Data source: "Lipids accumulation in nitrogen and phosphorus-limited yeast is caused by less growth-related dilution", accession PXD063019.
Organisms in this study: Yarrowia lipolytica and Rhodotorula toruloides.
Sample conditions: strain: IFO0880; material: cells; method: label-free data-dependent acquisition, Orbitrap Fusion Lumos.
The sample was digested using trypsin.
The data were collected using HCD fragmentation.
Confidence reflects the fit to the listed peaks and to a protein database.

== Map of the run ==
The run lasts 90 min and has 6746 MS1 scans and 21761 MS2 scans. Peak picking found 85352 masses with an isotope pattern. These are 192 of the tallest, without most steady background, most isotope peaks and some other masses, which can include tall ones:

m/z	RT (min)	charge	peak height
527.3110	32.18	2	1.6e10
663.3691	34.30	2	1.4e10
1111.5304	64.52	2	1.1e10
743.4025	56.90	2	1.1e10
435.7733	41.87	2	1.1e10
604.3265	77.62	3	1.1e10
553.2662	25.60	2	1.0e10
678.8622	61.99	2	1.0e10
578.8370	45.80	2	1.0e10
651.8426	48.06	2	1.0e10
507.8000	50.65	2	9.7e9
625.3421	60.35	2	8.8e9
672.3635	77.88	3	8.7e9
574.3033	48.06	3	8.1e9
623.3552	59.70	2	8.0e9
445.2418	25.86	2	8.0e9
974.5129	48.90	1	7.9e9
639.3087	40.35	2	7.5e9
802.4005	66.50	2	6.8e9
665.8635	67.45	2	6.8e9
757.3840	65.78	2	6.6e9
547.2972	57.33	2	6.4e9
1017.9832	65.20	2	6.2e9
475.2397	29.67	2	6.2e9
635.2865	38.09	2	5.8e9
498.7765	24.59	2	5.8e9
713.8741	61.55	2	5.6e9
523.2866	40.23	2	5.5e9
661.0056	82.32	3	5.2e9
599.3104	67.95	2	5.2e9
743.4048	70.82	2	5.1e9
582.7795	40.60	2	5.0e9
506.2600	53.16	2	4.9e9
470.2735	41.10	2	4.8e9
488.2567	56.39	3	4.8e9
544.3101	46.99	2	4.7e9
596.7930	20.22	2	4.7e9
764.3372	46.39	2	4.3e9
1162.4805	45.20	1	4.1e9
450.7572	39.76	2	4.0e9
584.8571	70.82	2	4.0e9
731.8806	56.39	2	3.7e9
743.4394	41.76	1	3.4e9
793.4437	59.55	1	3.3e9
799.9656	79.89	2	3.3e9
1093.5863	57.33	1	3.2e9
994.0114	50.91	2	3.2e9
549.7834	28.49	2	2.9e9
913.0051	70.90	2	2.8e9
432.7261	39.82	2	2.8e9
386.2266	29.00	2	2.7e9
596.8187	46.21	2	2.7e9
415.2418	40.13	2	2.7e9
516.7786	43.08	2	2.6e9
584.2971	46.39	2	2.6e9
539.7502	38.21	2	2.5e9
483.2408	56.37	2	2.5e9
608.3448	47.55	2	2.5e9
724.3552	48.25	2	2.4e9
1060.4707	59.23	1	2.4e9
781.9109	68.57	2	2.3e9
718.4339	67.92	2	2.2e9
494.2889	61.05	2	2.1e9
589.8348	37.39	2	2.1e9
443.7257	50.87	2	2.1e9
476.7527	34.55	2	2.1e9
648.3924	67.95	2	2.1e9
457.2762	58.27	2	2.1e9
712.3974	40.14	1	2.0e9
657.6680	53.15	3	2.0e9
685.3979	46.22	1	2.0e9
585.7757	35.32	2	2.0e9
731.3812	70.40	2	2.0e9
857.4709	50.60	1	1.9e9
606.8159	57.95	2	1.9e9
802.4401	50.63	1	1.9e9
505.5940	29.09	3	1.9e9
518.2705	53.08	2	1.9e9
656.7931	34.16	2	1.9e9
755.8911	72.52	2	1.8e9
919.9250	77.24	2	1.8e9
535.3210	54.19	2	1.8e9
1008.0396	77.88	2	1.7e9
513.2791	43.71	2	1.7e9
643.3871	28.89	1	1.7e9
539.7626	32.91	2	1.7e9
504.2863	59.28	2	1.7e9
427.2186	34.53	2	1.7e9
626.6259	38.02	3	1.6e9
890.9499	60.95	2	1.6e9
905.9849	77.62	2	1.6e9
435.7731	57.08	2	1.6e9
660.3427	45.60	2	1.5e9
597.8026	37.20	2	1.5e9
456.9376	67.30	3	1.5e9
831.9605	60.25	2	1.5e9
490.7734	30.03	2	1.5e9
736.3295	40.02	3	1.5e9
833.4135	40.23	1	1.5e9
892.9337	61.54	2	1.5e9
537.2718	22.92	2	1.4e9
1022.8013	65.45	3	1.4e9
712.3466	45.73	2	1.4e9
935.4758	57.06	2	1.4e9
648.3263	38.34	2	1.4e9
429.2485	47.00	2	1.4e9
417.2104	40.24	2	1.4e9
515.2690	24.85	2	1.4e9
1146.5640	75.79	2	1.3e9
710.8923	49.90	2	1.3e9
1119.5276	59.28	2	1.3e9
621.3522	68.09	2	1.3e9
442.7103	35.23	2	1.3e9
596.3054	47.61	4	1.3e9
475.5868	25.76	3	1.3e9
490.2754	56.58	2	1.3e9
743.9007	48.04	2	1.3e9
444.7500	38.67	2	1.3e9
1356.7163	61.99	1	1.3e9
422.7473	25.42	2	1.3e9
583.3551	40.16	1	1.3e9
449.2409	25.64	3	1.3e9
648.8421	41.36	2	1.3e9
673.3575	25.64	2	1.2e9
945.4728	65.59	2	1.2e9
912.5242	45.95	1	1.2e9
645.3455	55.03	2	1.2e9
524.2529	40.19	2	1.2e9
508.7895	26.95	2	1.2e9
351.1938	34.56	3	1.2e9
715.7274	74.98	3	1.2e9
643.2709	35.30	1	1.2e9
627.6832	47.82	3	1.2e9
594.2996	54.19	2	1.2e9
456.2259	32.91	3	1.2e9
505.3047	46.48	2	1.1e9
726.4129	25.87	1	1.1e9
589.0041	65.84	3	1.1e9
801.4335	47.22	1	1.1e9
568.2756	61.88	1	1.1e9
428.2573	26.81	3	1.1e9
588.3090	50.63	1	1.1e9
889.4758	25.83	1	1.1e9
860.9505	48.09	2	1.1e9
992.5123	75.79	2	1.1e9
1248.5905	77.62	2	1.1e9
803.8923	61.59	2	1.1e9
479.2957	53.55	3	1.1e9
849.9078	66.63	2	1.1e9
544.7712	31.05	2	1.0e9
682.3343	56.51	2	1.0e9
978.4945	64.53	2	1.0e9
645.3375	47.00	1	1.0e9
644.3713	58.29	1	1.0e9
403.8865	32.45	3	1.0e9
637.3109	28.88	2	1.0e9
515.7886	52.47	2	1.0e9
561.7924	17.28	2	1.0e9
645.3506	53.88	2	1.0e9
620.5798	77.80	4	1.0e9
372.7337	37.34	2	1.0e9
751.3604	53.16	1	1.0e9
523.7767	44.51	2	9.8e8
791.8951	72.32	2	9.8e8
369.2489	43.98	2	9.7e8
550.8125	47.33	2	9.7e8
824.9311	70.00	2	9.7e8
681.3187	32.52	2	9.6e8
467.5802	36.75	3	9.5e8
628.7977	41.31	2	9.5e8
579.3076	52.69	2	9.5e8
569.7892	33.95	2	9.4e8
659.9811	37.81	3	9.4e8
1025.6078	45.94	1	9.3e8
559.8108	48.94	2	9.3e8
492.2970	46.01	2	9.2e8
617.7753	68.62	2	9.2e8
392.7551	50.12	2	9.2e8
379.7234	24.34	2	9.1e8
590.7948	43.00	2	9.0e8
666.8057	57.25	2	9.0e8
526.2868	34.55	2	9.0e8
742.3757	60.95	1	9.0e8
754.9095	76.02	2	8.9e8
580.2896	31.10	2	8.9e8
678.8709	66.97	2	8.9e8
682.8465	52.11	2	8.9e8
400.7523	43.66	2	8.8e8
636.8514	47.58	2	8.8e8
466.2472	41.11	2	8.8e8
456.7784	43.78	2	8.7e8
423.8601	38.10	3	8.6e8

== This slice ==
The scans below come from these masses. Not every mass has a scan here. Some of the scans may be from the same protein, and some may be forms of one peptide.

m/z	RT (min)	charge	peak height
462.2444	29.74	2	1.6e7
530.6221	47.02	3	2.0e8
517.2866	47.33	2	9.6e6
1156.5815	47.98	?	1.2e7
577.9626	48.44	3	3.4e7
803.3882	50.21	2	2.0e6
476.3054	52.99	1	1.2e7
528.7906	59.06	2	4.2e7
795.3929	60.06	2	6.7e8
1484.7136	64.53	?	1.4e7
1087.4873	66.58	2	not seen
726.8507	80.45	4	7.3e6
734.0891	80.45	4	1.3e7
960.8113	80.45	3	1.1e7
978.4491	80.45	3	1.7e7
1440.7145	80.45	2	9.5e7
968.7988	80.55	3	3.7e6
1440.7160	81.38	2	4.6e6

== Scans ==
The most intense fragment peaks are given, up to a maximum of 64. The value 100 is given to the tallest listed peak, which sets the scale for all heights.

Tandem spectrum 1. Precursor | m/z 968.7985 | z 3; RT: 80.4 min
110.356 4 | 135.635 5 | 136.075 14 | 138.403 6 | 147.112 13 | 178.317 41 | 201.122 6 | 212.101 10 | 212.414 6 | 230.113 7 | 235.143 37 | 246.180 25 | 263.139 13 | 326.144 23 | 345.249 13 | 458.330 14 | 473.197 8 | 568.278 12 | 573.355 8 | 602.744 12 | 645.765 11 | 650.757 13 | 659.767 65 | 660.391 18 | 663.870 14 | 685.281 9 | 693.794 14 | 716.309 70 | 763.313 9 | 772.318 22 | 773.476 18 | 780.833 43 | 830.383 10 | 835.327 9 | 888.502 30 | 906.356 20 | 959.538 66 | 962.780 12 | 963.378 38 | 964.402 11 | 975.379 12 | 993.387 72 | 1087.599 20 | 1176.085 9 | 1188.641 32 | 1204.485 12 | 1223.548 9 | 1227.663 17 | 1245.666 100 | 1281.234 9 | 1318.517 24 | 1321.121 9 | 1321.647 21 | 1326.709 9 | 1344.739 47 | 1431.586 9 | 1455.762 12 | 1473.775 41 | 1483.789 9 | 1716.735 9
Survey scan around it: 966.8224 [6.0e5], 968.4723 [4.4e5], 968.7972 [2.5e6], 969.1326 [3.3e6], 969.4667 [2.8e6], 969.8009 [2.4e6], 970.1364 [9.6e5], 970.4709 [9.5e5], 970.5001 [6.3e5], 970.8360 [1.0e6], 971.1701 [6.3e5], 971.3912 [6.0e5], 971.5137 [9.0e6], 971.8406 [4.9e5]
Ions assigned:
* 136.075 = immonium Y
* 147.112 = y1
* 201.122 = internal LS
* 212.101 = internal PN
* 230.113 = internal TQ
* 235.143 = a2
* 246.180 = y2
* 263.139 = b2
* 326.144 = internal PNN
* 345.249 = y3
* 458.330 = y4
* 573.355 = y5
* 660.391 = y6
* 663.870 = y13-H2O++
* 773.476 = y7
* 835.327 = b7
* 888.502 = y8
* 906.356 = b8
* 959.538 = y9
* 975.379 = b9-H2O
* 993.387 = b9
* 1087.599 = y10
* 1188.641 = y11
* 1204.485 = b11
* 1227.663 = y12-H2O
* 1245.666 = y12
* 1318.517 = b12
* 1326.709 = y13-H2O
* 1344.739 = y13
* 1455.762 = y14-H2O
* 1473.775 = y14
* 1716.735 = b16
Suggested sequence: YVGSFEQASPNNIEVGTQADLSDLVVK with an aluminium ion in place of three protons (+23.958 Da) (unlocalised) (90%)
Protein: BY PROTMAP: gi|342321713|gb|EGU13645.1| Salivary gland secretion 1 [Rhodotorula glutinis ATCC 204091] (FGENESH: predicted gene_3.543, A0A0K3CGB1)

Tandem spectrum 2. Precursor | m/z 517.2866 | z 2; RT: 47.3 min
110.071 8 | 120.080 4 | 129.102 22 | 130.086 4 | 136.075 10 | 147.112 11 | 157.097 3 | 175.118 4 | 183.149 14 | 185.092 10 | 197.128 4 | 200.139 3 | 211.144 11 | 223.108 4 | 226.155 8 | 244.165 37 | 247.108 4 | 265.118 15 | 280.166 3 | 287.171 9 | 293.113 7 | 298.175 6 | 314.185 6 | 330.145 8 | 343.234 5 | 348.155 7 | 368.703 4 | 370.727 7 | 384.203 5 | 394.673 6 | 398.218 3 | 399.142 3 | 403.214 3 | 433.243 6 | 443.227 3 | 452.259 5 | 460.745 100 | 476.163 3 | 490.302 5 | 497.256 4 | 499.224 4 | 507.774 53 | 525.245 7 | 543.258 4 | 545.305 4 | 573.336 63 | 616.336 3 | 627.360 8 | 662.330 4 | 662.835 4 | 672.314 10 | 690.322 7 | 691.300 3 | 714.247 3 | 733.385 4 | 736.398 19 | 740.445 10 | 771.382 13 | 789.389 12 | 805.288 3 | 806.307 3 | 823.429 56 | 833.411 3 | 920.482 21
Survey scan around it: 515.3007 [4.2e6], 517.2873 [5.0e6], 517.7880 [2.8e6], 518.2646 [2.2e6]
Ions assigned:
* 136.075 = immonium Y
* 157.097 = internal PS-CO
* 175.118 = y1
* 183.149 = a2
* 185.092 = internal PS
* 211.144 = b2
* 280.166 = b3-H2O
* 287.171 = y5++
* 298.175 = b3
* 330.145 = internal PSY-H2O
* 348.155 = internal PSY
* 368.703 = y6++
* 403.214 = y7-H2O++
* 443.227 = b4-H2O
* 460.745 = y8++
* 573.336 = y5
* 736.398 = y6
* 823.429 = y7
* 920.482 = y8
Suggested sequence: LPSYPTLSR (99%)
Protein: BY PROTMAP: gi|342321713|gb|EGU13645.1| Salivary gland secretion 1 [Rhodotorula glutinis ATCC 204091] (FGENESH: predicted gene_3.543, A0A0K3CGB1)

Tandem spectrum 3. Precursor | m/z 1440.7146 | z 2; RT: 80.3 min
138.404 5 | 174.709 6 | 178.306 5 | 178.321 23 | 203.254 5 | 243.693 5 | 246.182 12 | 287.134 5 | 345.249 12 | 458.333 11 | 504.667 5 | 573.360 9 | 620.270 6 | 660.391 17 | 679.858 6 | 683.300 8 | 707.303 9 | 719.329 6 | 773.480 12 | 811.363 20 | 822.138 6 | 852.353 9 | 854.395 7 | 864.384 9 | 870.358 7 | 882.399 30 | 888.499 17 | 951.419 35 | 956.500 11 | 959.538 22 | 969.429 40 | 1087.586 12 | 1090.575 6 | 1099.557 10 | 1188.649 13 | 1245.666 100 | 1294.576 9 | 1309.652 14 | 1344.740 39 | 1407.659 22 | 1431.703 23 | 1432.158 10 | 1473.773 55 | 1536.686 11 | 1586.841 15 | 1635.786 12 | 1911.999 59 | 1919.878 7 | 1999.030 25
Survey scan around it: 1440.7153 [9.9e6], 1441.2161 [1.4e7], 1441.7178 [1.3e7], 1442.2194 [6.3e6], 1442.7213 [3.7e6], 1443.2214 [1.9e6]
Against scan 1, this peptide measures about 23.96 Da lighter. Recurring here: scan 1's y7, y8, y9, y10, y11, y12, y13 and y14. Moved by the same mass: scan 1's b7 to 811.363, b8 to 882.399, b9 to 969.429, b12 to 1294.576.
Ions assigned:
* 246.182 = y2
* 287.134 = internal QAS
* 345.249 = y3
* 458.333 = y4
* 573.360 = y5
* 660.391 = y6
* 683.300 = b6
* 773.480 = y7
* 811.363 = b7
* 864.384 = b8-H2O
* 882.399 = b8
* 888.499 = y8
* 951.419 = b9-H2O
* 956.500 = y18++
* 959.538 = y9
* 969.429 = b9
* 1087.586 = y10
* 1090.575 = y21-H2O++
* 1099.557 = y21++
* 1188.649 = y11
* 1245.666 = y12
* 1294.576 = b12
* 1309.652 = y25++
* 1344.740 = y13
* 1407.659 = b13
* 1431.703 = precursor-H2O++
* 1473.773 = y14
* 1536.686 = b14
* 1586.841 = y15
* 1635.786 = b15
* 1911.999 = y18
* 1999.030 = y19
Suggested sequence: YVGSFEQASPNNIEVGTQADLSDLVVK (99%)
Protein: BY PROTMAP: gi|342321713|gb|EGU13645.1| Salivary gland secretion 1 [Rhodotorula glutinis ATCC 204091] (FGENESH: predicted gene_3.543, A0A0K3CGB1)

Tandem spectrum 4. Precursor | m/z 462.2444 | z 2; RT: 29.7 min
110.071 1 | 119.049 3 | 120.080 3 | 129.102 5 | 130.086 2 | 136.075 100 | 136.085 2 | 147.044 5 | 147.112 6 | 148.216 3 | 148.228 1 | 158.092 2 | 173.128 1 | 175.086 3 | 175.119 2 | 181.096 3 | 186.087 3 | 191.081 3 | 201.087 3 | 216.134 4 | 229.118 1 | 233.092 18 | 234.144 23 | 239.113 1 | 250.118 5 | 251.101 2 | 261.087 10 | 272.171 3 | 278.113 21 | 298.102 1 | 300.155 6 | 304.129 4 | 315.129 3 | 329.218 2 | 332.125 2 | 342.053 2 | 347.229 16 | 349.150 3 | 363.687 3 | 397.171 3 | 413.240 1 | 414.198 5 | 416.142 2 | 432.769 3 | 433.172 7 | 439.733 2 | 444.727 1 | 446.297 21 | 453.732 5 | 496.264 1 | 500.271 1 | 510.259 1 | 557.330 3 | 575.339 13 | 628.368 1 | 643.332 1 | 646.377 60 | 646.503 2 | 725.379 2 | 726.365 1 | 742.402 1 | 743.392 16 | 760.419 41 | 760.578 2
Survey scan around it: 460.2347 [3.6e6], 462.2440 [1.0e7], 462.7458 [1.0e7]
Ions assigned:
* 129.102 = y1-H2O
* 130.086 = y1-NH3
* 136.075 = immonium Y
* 147.112 = y1
* 158.092 = internal NA-CO
* 186.087 = internal NA
* 201.087 = internal AE
* 216.134 = y2-H2O
* 229.118 = internal EV
* 234.144 = y2
* 250.118 = a2
* 261.087 = b2-NH3
* 278.113 = b2
* 300.155 = internal AEV
* 315.129 = internal NAE
* 329.218 = y3-H2O
* 332.125 = b3-NH3
* 347.229 = y3
* 349.150 = b3
* 413.240 = internal AEVL
* 414.198 = internal NAEV
* 446.297 = y4
* 453.732 = precursor-NH3++
* 557.330 = y5-H2O
* 575.339 = y5
* 628.368 = y6-H2O
* 646.377 = y6
* 742.402 = y7-H2O
* 743.392 = y7-NH3
* 760.419 = y7
Suggested sequence: YNAEVLSK (99%)
Protein: Creatinase/aminopeptidase (AAT19DRAFT_9594, A0A2T0A2N5)

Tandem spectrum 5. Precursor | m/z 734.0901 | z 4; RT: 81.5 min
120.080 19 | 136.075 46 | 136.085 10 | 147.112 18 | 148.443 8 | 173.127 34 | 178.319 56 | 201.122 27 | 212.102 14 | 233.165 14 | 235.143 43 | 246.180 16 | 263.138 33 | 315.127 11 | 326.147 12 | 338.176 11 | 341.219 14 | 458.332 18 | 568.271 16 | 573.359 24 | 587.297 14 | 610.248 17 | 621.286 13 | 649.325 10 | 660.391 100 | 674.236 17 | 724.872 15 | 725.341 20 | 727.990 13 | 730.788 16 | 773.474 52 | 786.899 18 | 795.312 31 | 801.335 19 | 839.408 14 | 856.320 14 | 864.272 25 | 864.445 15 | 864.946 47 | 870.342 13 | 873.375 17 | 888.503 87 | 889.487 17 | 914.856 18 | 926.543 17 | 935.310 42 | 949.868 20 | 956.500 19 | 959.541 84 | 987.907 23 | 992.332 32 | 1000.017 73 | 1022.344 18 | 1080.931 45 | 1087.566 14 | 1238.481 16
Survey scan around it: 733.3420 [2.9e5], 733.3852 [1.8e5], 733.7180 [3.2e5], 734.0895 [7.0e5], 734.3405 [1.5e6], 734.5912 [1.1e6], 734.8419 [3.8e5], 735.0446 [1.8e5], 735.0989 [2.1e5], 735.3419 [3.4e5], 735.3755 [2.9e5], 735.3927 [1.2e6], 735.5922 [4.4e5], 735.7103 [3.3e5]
Against scan 3, this peptide measures about 52.92 Da heavier. The peaks in common include that scan's y2, y4, y5, y6, y7, y8, y9 and y18++. Moved by the same mass: scan 3's b7 to 864.272, b8 to 935.310, b9 to 1022.344.
Ions assigned:
* 120.080 = immonium F
* 136.075 = immonium Y
* 147.112 = y1
* 173.127 = y3++
* 201.122 = internal LS
* 212.102 = internal PN
* 235.143 = a2
* 246.180 = y2
* 263.138 = b2
* 315.127 = internal QAD
* 326.147 = internal PNN
* 458.332 = y4
* 568.271 = internal PNNIE
* 573.359 = y5
* 660.391 = y6
* 773.474 = y7
* 864.272 = b7
* 888.503 = y8
* 935.310 = b8
* 956.500 = y18++
* 959.541 = y9
* 1000.017 = y19++
* 1022.344 = b9
Suggested sequence: YVGSFEQASPNNIEVGTQADLSDLVVK and an iron(III) ion in place of three protons (+52.911 Da), position not fixed by the fragments (90%)
Protein: BY PROTMAP: gi|342321713|gb|EGU13645.1| Salivary gland secretion 1 [Rhodotorula glutinis ATCC 204091] (FGENESH: predicted gene_3.543, A0A0K3CGB1)

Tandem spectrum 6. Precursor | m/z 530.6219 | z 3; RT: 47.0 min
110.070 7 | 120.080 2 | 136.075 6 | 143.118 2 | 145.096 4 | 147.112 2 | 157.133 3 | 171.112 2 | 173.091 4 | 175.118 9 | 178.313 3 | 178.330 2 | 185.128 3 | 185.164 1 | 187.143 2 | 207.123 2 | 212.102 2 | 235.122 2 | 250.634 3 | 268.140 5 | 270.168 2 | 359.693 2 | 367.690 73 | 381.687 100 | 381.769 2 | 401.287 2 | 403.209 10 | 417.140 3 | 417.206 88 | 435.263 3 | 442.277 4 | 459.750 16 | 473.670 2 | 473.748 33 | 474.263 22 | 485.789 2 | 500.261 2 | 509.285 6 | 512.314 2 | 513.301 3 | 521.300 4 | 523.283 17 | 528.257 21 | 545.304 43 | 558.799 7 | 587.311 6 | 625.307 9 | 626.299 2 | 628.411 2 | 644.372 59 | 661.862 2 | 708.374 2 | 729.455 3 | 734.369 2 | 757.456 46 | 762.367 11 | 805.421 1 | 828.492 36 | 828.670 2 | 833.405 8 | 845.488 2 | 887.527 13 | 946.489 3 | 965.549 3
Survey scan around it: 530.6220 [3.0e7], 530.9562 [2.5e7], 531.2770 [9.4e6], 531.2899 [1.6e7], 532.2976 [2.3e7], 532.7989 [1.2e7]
Ions assigned: nothing assigned
Suggested sequence: no reliable match

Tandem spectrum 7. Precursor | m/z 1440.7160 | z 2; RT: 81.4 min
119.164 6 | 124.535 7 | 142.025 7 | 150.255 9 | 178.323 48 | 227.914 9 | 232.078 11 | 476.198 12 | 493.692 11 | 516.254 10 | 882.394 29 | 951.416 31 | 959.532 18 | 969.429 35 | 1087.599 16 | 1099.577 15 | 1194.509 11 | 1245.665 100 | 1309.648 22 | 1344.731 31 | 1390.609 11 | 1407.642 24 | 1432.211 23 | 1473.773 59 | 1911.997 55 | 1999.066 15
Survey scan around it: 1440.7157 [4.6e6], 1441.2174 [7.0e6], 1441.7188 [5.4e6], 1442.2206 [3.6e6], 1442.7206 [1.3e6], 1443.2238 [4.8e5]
Same precursor as scan 3. The peaks in common include scan 3's y9, y10, y12, y13, y14, y18, y21++ and y25++.
Ions assigned:
* 882.394 = b8
* 951.416 = b9-H2O
* 959.532 = y9
* 969.429 = b9
* 1087.599 = y10
* 1099.577 = y21++
* 1245.665 = y12
* 1309.648 = y25++
* 1344.731 = y13
* 1390.609 = b13-NH3
* 1407.642 = b13
* 1432.211 = precursor-NH3++
* 1473.773 = y14
* 1911.997 = y18
Suggested sequence: YVGSFEQASPNNIEVGTQADLSDLVVK (90%)
Protein: BY PROTMAP: gi|342321713|gb|EGU13645.1| Salivary gland secretion 1 [Rhodotorula glutinis ATCC 204091] (FGENESH: predicted gene_3.543, A0A0K3CGB1)

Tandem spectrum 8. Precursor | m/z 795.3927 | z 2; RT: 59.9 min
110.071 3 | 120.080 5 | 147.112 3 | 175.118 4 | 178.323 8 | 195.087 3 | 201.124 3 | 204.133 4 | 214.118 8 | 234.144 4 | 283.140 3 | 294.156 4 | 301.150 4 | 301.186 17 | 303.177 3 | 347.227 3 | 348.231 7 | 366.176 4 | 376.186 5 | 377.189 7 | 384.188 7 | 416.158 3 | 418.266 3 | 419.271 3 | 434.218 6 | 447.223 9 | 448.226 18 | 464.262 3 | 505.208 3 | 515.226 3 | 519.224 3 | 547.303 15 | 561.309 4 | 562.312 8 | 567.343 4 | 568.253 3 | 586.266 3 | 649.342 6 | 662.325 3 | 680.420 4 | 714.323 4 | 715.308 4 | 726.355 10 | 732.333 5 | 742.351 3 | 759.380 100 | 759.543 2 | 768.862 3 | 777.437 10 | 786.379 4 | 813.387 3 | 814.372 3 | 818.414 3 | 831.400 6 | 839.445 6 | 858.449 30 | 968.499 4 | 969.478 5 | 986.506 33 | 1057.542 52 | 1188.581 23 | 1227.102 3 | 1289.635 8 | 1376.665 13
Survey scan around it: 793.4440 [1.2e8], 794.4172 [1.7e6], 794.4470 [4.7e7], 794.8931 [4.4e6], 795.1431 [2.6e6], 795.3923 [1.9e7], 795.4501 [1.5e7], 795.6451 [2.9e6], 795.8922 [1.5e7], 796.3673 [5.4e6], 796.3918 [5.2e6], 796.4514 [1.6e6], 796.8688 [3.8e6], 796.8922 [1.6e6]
Ions assigned:
* 175.118 = y1
* 214.118 = b2
* 283.140 = b3-H2O
* 301.150 = b3
* 303.177 = y2
* 384.188 = b4-H2O
* 434.218 = y3
* 515.226 = b5-H2O
* 547.303 = y4
* 586.266 = b6-H2O
* 662.325 = y5
* 714.323 = b7-H2O
* 715.308 = b7-NH3
* 732.333 = b7
* 742.351 = y6-NH3
* 759.380 = y6
* 786.379 = precursor-H2O++
* 813.387 = b8-H2O
* 814.372 = b8-NH3
* 831.400 = b8
* 858.449 = y7
* 968.499 = y8-H2O
* 969.478 = y8-NH3
* 986.506 = y8
* 1057.542 = y9
* 1188.581 = y10
* 1289.635 = y11
* 1376.665 = y12
Suggested sequence: VNSTMAQVPDLMQR (99%)
Protein: Outer membrane protein, IML2, mitochondrial/Tetratricopeptide repeat protein 39 (Rt10032_c01g0037, A0A511K6P6)
Probably mixed in: HGVVAFDPTGEQFDPNRHEALYQAPVPGK, 4+, precursor 794.89. Ions: y1 147.112, b2 195.087, y2 204.133, b3 294.156, y3 301.186, b5 464.262, b7 726.355

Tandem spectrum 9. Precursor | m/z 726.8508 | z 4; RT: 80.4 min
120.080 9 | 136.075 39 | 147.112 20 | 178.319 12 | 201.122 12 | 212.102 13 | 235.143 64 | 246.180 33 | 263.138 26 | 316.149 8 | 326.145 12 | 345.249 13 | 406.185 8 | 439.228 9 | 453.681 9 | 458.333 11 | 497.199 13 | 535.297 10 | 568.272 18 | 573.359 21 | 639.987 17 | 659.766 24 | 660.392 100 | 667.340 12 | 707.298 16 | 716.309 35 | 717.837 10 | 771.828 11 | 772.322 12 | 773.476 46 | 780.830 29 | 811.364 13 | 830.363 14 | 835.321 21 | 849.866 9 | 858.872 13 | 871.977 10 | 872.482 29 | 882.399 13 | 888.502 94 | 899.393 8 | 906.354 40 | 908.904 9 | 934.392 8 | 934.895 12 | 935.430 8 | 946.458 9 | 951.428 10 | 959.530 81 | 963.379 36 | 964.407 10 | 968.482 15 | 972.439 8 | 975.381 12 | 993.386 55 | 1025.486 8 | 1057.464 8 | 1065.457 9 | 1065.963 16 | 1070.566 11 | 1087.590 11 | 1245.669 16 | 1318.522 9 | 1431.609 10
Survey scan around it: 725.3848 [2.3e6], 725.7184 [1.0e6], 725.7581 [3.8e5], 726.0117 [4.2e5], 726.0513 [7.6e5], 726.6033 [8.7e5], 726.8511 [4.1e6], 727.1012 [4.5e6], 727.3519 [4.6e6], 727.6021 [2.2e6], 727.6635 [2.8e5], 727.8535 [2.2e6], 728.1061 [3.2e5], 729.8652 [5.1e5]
The same neutral mass as scan 1, in a different charge state and at about the same time. The peaks in common include that scan's y4, y5, y6, y7, y8, y9, y10 and y12.
Ions assigned:
* 120.080 = immonium F
* 136.075 = immonium Y
* 147.112 = y1
* 201.122 = internal LS
* 212.102 = internal PN
* 235.143 = a2
* 246.180 = y2
* 263.138 = b2
* 316.149 = internal DLS
* 326.145 = internal PNN
* 345.249 = y3
* 439.228 = internal PNNI
* 458.333 = y4
* 535.297 = y10-H2O++
* 568.272 = internal PNNIE
* 573.359 = y5
* 660.392 = y6
* 667.340 = internal PNNIEV
* 773.476 = y7
* 835.321 = b7
* 888.502 = y8
* 906.354 = b8
* 959.530 = y9
* 975.381 = b9-H2O
* 993.386 = b9
* 1070.566 = y10-NH3
* 1087.590 = y10
* 1245.669 = y12
* 1318.522 = b12
* 1431.609 = b13
Suggested sequence: YVGSFEQASPNNIEVGTQADLSDLVVK + an aluminium ion in place of three protons (+23.958 Da) (site open) (90%)
Protein: BY PROTMAP: gi|342321713|gb|EGU13645.1| Salivary gland secretion 1 [Rhodotorula glutinis ATCC 204091] (FGENESH: predicted gene_3.543, A0A0K3CGB1)

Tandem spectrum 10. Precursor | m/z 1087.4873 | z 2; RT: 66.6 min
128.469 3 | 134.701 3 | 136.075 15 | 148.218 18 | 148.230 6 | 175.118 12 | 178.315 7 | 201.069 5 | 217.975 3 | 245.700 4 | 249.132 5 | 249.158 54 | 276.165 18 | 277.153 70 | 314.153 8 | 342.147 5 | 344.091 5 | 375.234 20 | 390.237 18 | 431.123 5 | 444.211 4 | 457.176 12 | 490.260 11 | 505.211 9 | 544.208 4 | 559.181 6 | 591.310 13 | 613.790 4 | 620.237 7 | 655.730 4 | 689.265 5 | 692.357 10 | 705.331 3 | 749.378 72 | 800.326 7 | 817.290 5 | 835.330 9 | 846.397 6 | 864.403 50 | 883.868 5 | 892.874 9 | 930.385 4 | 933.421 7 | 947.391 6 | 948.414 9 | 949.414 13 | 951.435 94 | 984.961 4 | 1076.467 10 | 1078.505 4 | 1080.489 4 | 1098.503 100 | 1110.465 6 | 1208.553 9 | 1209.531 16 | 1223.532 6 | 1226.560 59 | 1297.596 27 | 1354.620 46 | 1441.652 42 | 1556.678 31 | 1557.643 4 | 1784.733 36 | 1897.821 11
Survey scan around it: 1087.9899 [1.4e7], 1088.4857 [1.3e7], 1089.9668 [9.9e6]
Ions assigned:
* 136.075 = immonium Y
* 175.118 = y1
* 249.158 = a2
* 276.165 = y2
* 277.153 = b2
* 314.153 = internal LC[Nethylmaleimide]-CO
* 342.147 = internal LC[Nethylmaleimide]
* 344.091 = internal C[Nethylmaleimide]D
* 375.234 = y3
* 390.237 = b3
* 431.123 = internal C[Nethylmaleimide]DS
* 457.176 = internal LC[Nethylmaleimide]D
* 490.260 = y4
* 505.211 = internal YLC[Nethylmaleimide]
* 544.208 = internal LC[Nethylmaleimide]DS
* 591.310 = y5
* 613.790 = y11++
* 620.237 = internal YLC[Nethylmaleimide]D
* 692.357 = y6
* 749.378 = y7
* 846.397 = y8-H2O
* 864.403 = y8
* 883.868 = y16-H2O++
* 892.874 = y16++
* 933.421 = y9-H2O
* 948.414 = b8
* 949.414 = y17++
* 951.435 = y9
* 1076.467 = b9
* 1080.489 = y10-H2O
* 1098.503 = y10
* 1208.553 = y11-H2O
* 1209.531 = y11-NH3
* 1223.532 = b10
* 1226.560 = y11
* 1297.596 = y12
* 1354.620 = y13
* 1441.652 = y14
* 1556.678 = y15
* 1784.733 = y16
* 1897.821 = y17
Suggested sequence: IYLC[Nethylmaleimide]DSGAQFSDGTTDVTR (99%)
Protein: Creatinase/aminopeptidase (AAT19DRAFT_9594, A0A2T0A2N5)

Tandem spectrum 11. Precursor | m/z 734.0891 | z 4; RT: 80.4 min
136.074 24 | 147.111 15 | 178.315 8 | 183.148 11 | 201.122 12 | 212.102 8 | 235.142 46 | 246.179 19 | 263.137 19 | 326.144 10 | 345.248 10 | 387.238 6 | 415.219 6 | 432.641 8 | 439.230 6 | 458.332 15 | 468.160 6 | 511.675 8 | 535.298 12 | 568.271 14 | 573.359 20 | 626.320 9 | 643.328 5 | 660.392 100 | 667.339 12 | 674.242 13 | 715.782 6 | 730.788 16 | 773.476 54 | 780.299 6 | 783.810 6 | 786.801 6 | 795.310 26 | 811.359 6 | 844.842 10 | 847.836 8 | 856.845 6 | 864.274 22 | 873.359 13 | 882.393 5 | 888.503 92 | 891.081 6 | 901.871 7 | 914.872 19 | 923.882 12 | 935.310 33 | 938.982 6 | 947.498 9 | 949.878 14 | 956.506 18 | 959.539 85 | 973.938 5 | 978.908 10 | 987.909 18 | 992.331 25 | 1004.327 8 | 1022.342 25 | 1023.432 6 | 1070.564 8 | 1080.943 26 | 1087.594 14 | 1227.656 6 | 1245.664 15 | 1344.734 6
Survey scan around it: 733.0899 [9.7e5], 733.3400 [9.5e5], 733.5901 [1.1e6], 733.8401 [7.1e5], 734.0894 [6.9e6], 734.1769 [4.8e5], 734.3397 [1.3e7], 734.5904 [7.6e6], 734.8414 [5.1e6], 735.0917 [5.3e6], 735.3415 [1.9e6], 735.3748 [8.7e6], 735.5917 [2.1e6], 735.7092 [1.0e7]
Same precursor as scan 5. Recurring here: that scan's y2, y4, y5, y6, y7, y8, y9 and y18++.
Ions assigned:
* 136.074 = immonium Y
* 147.111 = y1
* 201.122 = internal LS
* 212.102 = internal PN
* 235.142 = a2
* 246.179 = y2
* 263.137 = b2
* 326.144 = internal PNN
* 345.248 = y3
* 387.238 = y7++
* 415.219 = internal SDLV
* 439.230 = internal PNNI
* 458.332 = y4
* 535.298 = y10-H2O++
* 568.271 = internal PNNIE
* 573.359 = y5
* 660.392 = y6
* 667.339 = internal PNNIEV
* 773.476 = y7
* 864.274 = b7
* 888.503 = y8
* 935.310 = b8
* 947.498 = y18-H2O++
* 956.506 = y18++
* 959.539 = y9
* 1004.327 = b9-H2O
* 1022.342 = b9
* 1070.564 = y10-NH3
* 1087.594 = y10
* 1227.656 = y12-H2O
* 1245.664 = y12
* 1344.734 = y13
Suggested sequence: YVGSFEQASPNNIEVGTQADLSDLVVK plus an iron(III) ion in place of three protons (+52.911 Da), site not determined (90%)
Protein: BY PROTMAP: gi|342321713|gb|EGU13645.1| Salivary gland secretion 1 [Rhodotorula glutinis ATCC 204091] (FGENESH: predicted gene_3.543, A0A0K3CGB1)

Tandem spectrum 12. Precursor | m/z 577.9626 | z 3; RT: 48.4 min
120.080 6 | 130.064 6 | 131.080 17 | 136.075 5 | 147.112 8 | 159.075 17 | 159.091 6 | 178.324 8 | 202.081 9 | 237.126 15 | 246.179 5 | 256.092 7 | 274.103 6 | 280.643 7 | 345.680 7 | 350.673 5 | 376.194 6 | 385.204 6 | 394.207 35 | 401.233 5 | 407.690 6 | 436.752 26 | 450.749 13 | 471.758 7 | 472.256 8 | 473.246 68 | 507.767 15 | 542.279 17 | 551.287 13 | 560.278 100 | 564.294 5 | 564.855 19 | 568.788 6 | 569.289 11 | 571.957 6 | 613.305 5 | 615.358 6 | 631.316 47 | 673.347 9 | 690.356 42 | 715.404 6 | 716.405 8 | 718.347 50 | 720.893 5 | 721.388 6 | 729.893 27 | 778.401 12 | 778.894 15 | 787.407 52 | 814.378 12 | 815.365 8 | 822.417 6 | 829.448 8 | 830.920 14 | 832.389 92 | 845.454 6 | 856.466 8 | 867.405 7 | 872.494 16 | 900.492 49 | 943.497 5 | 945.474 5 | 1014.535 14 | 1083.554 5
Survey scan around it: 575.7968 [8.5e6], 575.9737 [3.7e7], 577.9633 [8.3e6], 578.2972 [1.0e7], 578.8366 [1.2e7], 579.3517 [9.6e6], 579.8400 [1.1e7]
Ions assigned:
* 120.080 = immonium F
* 131.080 = a2
* 159.075 = b2
* 202.081 = internal NS
* 237.126 = y4++
* 256.092 = b3-H2O
* 274.103 = b3
* 280.643 = y5++
* 345.680 = b6++
* 350.673 = y7-H2O++
* 376.194 = y3
* 385.204 = b7-H2O++
* 394.207 = b7++
* 407.690 = y8-H2O++
* 450.749 = b8++
* 472.256 = internal FPIN
* 473.246 = y4
* 507.767 = b9++
* 551.287 = b10++
* 560.278 = y5
* 571.957 = precursor-H2O+++
* 613.305 = y6-H2O
* 631.316 = y6
* 673.347 = y12++
* 690.356 = b6
* 718.347 = y7
* 720.893 = y13-H2O++
* 721.388 = y13-H2O++ 13C
* 729.893 = y13++
* 778.401 = y14-H2O++
* 778.894 = y14-NH3++
* 787.407 = b7
* 814.378 = y8-H2O
* 815.365 = y8-NH3
* 822.417 = y15-NH3++
* 830.920 = y15++
* 832.389 = y8
* 872.494 = a8
* 900.492 = b8
* 945.474 = y9
* 1014.535 = b9
* 1083.554 = b10-H2O
Suggested sequence: ASDLRFPINSASPNSR (99%)
Protein: Outer membrane protein, IML2, mitochondrial/Tetratricopeptide repeat protein 39 (Rt10032_c01g0037, A0A511K6P6)

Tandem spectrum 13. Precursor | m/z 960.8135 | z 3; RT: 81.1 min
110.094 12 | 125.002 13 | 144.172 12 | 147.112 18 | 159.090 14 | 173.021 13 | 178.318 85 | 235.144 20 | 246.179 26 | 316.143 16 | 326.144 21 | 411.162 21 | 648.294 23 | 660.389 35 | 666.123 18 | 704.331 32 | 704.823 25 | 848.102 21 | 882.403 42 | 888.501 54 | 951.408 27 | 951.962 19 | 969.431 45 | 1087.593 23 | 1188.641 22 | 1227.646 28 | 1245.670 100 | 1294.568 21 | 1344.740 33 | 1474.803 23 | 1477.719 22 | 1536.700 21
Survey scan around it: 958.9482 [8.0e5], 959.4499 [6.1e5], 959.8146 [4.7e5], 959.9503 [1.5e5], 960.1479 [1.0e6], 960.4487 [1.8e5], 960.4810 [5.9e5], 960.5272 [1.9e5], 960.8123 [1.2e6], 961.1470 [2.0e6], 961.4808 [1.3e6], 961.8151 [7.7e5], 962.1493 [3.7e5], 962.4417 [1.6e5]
The same neutral mass as scan 7, at another charge and at about the same time. Shared peaks include scan 7's b8, b9, y10, y12 and y13.
Ions assigned:
* 147.112 = y1
* 235.144 = a2
* 246.179 = y2
* 326.144 = internal PNN
* 660.389 = y6
* 882.403 = b8
* 888.501 = y8
* 951.408 = b9-H2O
* 969.431 = b9
* 1087.593 = y10
* 1188.641 = y11
* 1227.646 = y12-H2O
* 1245.670 = y12
* 1294.568 = b12
* 1344.740 = y13
* 1536.700 = b14
Suggested sequence: YVGSFEQASPNNIEVGTQADLSDLVVK (90%)
Protein: BY PROTMAP: gi|342321713|gb|EGU13645.1| Salivary gland secretion 1 [Rhodotorula glutinis ATCC 204091] (FGENESH: predicted gene_3.543, A0A0K3CGB1)

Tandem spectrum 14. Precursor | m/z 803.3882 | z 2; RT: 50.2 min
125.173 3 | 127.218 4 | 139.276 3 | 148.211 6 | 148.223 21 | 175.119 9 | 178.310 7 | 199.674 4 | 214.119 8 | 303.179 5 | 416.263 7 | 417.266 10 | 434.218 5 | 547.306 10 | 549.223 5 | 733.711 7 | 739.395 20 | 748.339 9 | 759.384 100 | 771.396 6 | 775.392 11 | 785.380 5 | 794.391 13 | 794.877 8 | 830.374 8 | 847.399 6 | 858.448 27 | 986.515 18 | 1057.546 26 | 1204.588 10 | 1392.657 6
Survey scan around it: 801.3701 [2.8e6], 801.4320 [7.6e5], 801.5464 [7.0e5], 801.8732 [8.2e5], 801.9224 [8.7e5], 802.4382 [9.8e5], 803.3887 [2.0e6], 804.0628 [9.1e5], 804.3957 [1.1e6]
Against scan 8, this peptide measures about 15.99 Da heavier. Recurring here: that scan's y1, y2, y3, y4, y6, y7, y8 and y9. Moved by the same mass: scan 8's b7 to 748.339, b8 to 847.399, y10 to 1204.588, y12 to 1392.657.
Ions assigned:
* 175.119 = y1
* 214.119 = b2
* 303.179 = y2
* 434.218 = y3
* 547.306 = y4
* 549.223 = b5
* 748.339 = b7
* 759.384 = y6
* 771.396 = precursor-CH4SO++
* 794.391 = precursor-H2O++
* 794.877 = precursor-NH3++
* 830.374 = b8-NH3
* 847.399 = b8
* 858.448 = y7
* 986.515 = y8
* 1057.546 = y9
* 1204.588 = y10
* 1392.657 = y12
Suggested sequence: VNSTM[Oxidation]AQVPDLMQR (99%)
Protein: Outer membrane protein, IML2, mitochondrial/Tetratricopeptide repeat protein 39 (Rt10032_c01g0037, A0A511K6P6)

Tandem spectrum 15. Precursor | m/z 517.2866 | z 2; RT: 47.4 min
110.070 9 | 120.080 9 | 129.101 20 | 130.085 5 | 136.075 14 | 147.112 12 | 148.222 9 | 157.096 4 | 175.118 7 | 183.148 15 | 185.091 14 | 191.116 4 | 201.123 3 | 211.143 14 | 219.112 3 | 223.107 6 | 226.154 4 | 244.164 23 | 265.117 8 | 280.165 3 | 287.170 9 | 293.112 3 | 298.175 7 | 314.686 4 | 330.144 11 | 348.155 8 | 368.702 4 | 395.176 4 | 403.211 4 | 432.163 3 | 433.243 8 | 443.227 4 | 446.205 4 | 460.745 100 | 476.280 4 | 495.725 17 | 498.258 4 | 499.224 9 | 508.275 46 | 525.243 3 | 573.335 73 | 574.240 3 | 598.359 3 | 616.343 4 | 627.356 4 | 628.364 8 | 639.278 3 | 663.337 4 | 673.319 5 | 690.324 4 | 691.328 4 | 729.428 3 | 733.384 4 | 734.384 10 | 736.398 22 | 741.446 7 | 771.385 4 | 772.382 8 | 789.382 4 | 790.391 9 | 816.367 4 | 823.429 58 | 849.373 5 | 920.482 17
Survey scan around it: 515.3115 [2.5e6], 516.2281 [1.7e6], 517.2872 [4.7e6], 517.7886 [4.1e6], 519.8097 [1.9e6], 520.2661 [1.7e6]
The same precursor as scan 2 and at about the same time. Recurring here: that scan's y1, y5, y5++, y6, y6++, y7, y8 and y8++.
Ions assigned:
* 136.075 = immonium Y
* 157.096 = internal PS-CO
* 175.118 = y1
* 183.148 = a2
* 185.091 = internal PS
* 201.123 = internal LS
* 211.143 = b2
* 280.165 = b3-H2O
* 287.170 = y5++
* 298.175 = b3
* 330.144 = internal PSY-H2O
* 348.155 = internal PSY
* 368.702 = y6++
* 403.211 = y7-H2O++
* 443.227 = b4-H2O
* 460.745 = y8++
* 476.280 = y4
* 573.335 = y5
* 736.398 = y6
* 823.429 = y7
* 920.482 = y8
Suggested sequence: LPSYPTLSR (99%)
Protein: BY PROTMAP: gi|342321713|gb|EGU13645.1| Salivary gland secretion 1 [Rhodotorula glutinis ATCC 204091] (FGENESH: predicted gene_3.543, A0A0K3CGB1)

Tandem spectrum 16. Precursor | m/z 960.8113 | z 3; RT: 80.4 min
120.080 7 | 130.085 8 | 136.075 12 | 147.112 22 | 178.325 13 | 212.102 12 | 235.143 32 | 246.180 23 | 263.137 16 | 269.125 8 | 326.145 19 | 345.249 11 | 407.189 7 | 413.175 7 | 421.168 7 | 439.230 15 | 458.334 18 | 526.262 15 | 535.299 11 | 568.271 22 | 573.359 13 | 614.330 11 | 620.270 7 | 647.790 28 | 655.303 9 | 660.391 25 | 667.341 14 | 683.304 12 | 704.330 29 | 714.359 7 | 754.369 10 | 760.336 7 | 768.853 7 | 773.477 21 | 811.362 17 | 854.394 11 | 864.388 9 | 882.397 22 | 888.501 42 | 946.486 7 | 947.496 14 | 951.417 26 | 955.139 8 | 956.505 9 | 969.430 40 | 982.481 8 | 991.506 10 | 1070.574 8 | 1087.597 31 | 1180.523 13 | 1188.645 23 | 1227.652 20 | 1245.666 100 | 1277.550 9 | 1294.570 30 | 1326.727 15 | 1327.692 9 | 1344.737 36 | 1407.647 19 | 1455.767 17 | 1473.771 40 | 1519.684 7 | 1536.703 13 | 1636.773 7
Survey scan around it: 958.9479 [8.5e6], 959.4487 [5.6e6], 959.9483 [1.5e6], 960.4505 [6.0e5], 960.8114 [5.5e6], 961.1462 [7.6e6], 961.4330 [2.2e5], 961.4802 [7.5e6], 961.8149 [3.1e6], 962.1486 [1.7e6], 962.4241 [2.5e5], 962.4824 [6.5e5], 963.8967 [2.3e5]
Same neutral mass as scan 3, at another charge and at about the same time. Shared peaks include scan 3's y7, y8, y10, y11, y12, y13, y14 and y18++.
Ions assigned:
* 120.080 = immonium F
* 130.085 = y1-NH3
* 136.075 = immonium Y
* 147.112 = y1
* 212.102 = internal PN
* 235.143 = a2
* 246.180 = y2
* 263.137 = b2
* 326.145 = internal PNN
* 345.249 = y3
* 407.189 = b4
* 413.175 = internal SPNN
* 421.168 = internal GSFE
* 439.230 = internal PNNI
* 458.334 = y4
* 535.299 = y10-H2O++
* 568.271 = internal PNNIE
* 573.359 = y5
* 614.330 = y12-H2O++
* 655.303 = a6
* 660.391 = y6
* 667.341 = internal PNNIEV
* 683.304 = b6
* 773.477 = y7
* 811.362 = b7
* 864.388 = b8-H2O
* 882.397 = b8
* 888.501 = y8
* 947.496 = y18-H2O++
* 951.417 = b9-H2O
* 955.139 = precursor-NH3+++
* 956.505 = y18++
* 969.430 = b9
* 991.506 = y19-NH3++
* 1070.574 = y10-NH3
* 1087.597 = y10
* 1180.523 = b11
* 1188.645 = y11
* 1227.652 = y12-H2O
* 1245.666 = y12
* 1277.550 = b12-NH3
* 1294.570 = b12
* 1326.727 = y13-H2O
* 1327.692 = y13-NH3
* 1344.737 = y13
* 1407.647 = b13
* 1455.767 = y14-H2O
* 1473.771 = y14
* 1519.684 = b14-NH3
* 1536.703 = b14
Suggested sequence: YVGSFEQASPNNIEVGTQADLSDLVVK (99%)
Protein: BY PROTMAP: gi|342321713|gb|EGU13645.1| Salivary gland secretion 1 [Rhodotorula glutinis ATCC 204091] (FGENESH: predicted gene_3.543, A0A0K3CGB1)

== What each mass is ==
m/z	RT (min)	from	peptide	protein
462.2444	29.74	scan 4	YNAEVLSK	Creatinase/aminopeptidase (A0A2T0A2N5)
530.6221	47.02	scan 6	unknown	-
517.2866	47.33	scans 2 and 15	LPSYPTLSR	BY PROTMAP: gi|342321713|gb|EGU13645.1| Salivary gland secretion 1 [Rhodotorula glutinis ATCC 204091] (A0A0K3CGB1)
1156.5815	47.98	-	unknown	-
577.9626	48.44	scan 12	ASDLRFPINSASPNSR	Outer membrane protein, IML2, mitochondrial/Tetratricopeptide repeat protein 39 (A0A511K6P6)
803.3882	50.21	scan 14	VNSTM[Oxidation]AQVPDLMQR	Outer membrane protein, IML2, mitochondrial/Tetratricopeptide repeat protein 39 (A0A511K6P6)
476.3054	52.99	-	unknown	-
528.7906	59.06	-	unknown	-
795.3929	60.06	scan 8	VNSTMAQVPDLMQR	Outer membrane protein, IML2, mitochondrial/Tetratricopeptide repeat protein 39 (A0A511K6P6)
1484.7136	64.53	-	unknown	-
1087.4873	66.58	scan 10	IYLC[Nethylmaleimide]DSGAQFSDGTTDVTR	Creatinase/aminopeptidase (A0A2T0A2N5)
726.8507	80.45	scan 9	YVGSFEQASPNNIEVGTQADLSDLVVK, carrying an aluminium ion in place of three protons (+23.958 Da) at an undetermined site	BY PROTMAP: gi|342321713|gb|EGU13645.1| Salivary gland secretion 1 [Rhodotorula glutinis ATCC 204091] (A0A0K3CGB1)
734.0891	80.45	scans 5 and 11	YVGSFEQASPNNIEVGTQADLSDLVVK and an iron(III) ion in place of three protons (+52.911 Da), position not fixed by the fragments	BY PROTMAP: gi|342321713|gb|EGU13645.1| Salivary gland secretion 1 [Rhodotorula glutinis ATCC 204091] (A0A0K3CGB1)
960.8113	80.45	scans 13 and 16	YVGSFEQASPNNIEVGTQADLSDLVVK	BY PROTMAP: gi|342321713|gb|EGU13645.1| Salivary gland secretion 1 [Rhodotorula glutinis ATCC 204091] (A0A0K3CGB1)
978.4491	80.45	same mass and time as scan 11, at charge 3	YVGSFEQASPNNIEVGTQADLSDLVVK plus an iron(III) ion in place of three protons (+52.911 Da), site not determined	BY PROTMAP: gi|342321713|gb|EGU13645.1| Salivary gland secretion 1 [Rhodotorula glutinis ATCC 204091] (A0A0K3CGB1)
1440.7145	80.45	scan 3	YVGSFEQASPNNIEVGTQADLSDLVVK	BY PROTMAP: gi|342321713|gb|EGU13645.1| Salivary gland secretion 1 [Rhodotorula glutinis ATCC 204091] (A0A0K3CGB1)
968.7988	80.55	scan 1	YVGSFEQASPNNIEVGTQADLSDLVVK + an aluminium ion in place of three protons (+23.958 Da) (site open)	BY PROTMAP: gi|342321713|gb|EGU13645.1| Salivary gland secretion 1 [Rhodotorula glutinis ATCC 204091] (A0A0K3CGB1)
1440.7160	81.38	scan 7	YVGSFEQASPNNIEVGTQADLSDLVVK	BY PROTMAP: gi|342321713|gb|EGU13645.1| Salivary gland secretion 1 [Rhodotorula glutinis ATCC 204091] (A0A0K3CGB1)

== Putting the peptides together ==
- Scans 1, 2, 3, 5, 7, 9, 11, 13, 15 and 16: 2 peptides of BY PROTMAP: gi|342321713|gb|EGU13645.1| Salivary gland secretion 1 [Rhodotorula glutinis ATCC 204091] (FGENESH: predicted gene_3.543, A0A0K3CGB1). These scans cover residues 217-225 and 804-830 of its 840 residues.
- Scans 4 and 10: 2 peptides of Creatinase/aminopeptidase (AAT19DRAFT_9594, A0A2T0A2N5). These scans cover residues 458-476 and 639-646 of its 673 residues.
- Scans 8, 12 and 14: 2 peptides of Outer membrane protein, IML2, mitochondrial/Tetratricopeptide repeat protein 39 (Rt10032_c01g0037, A0A511K6P6). These scans cover residues 46-61 and 640-653 of its 862 residues.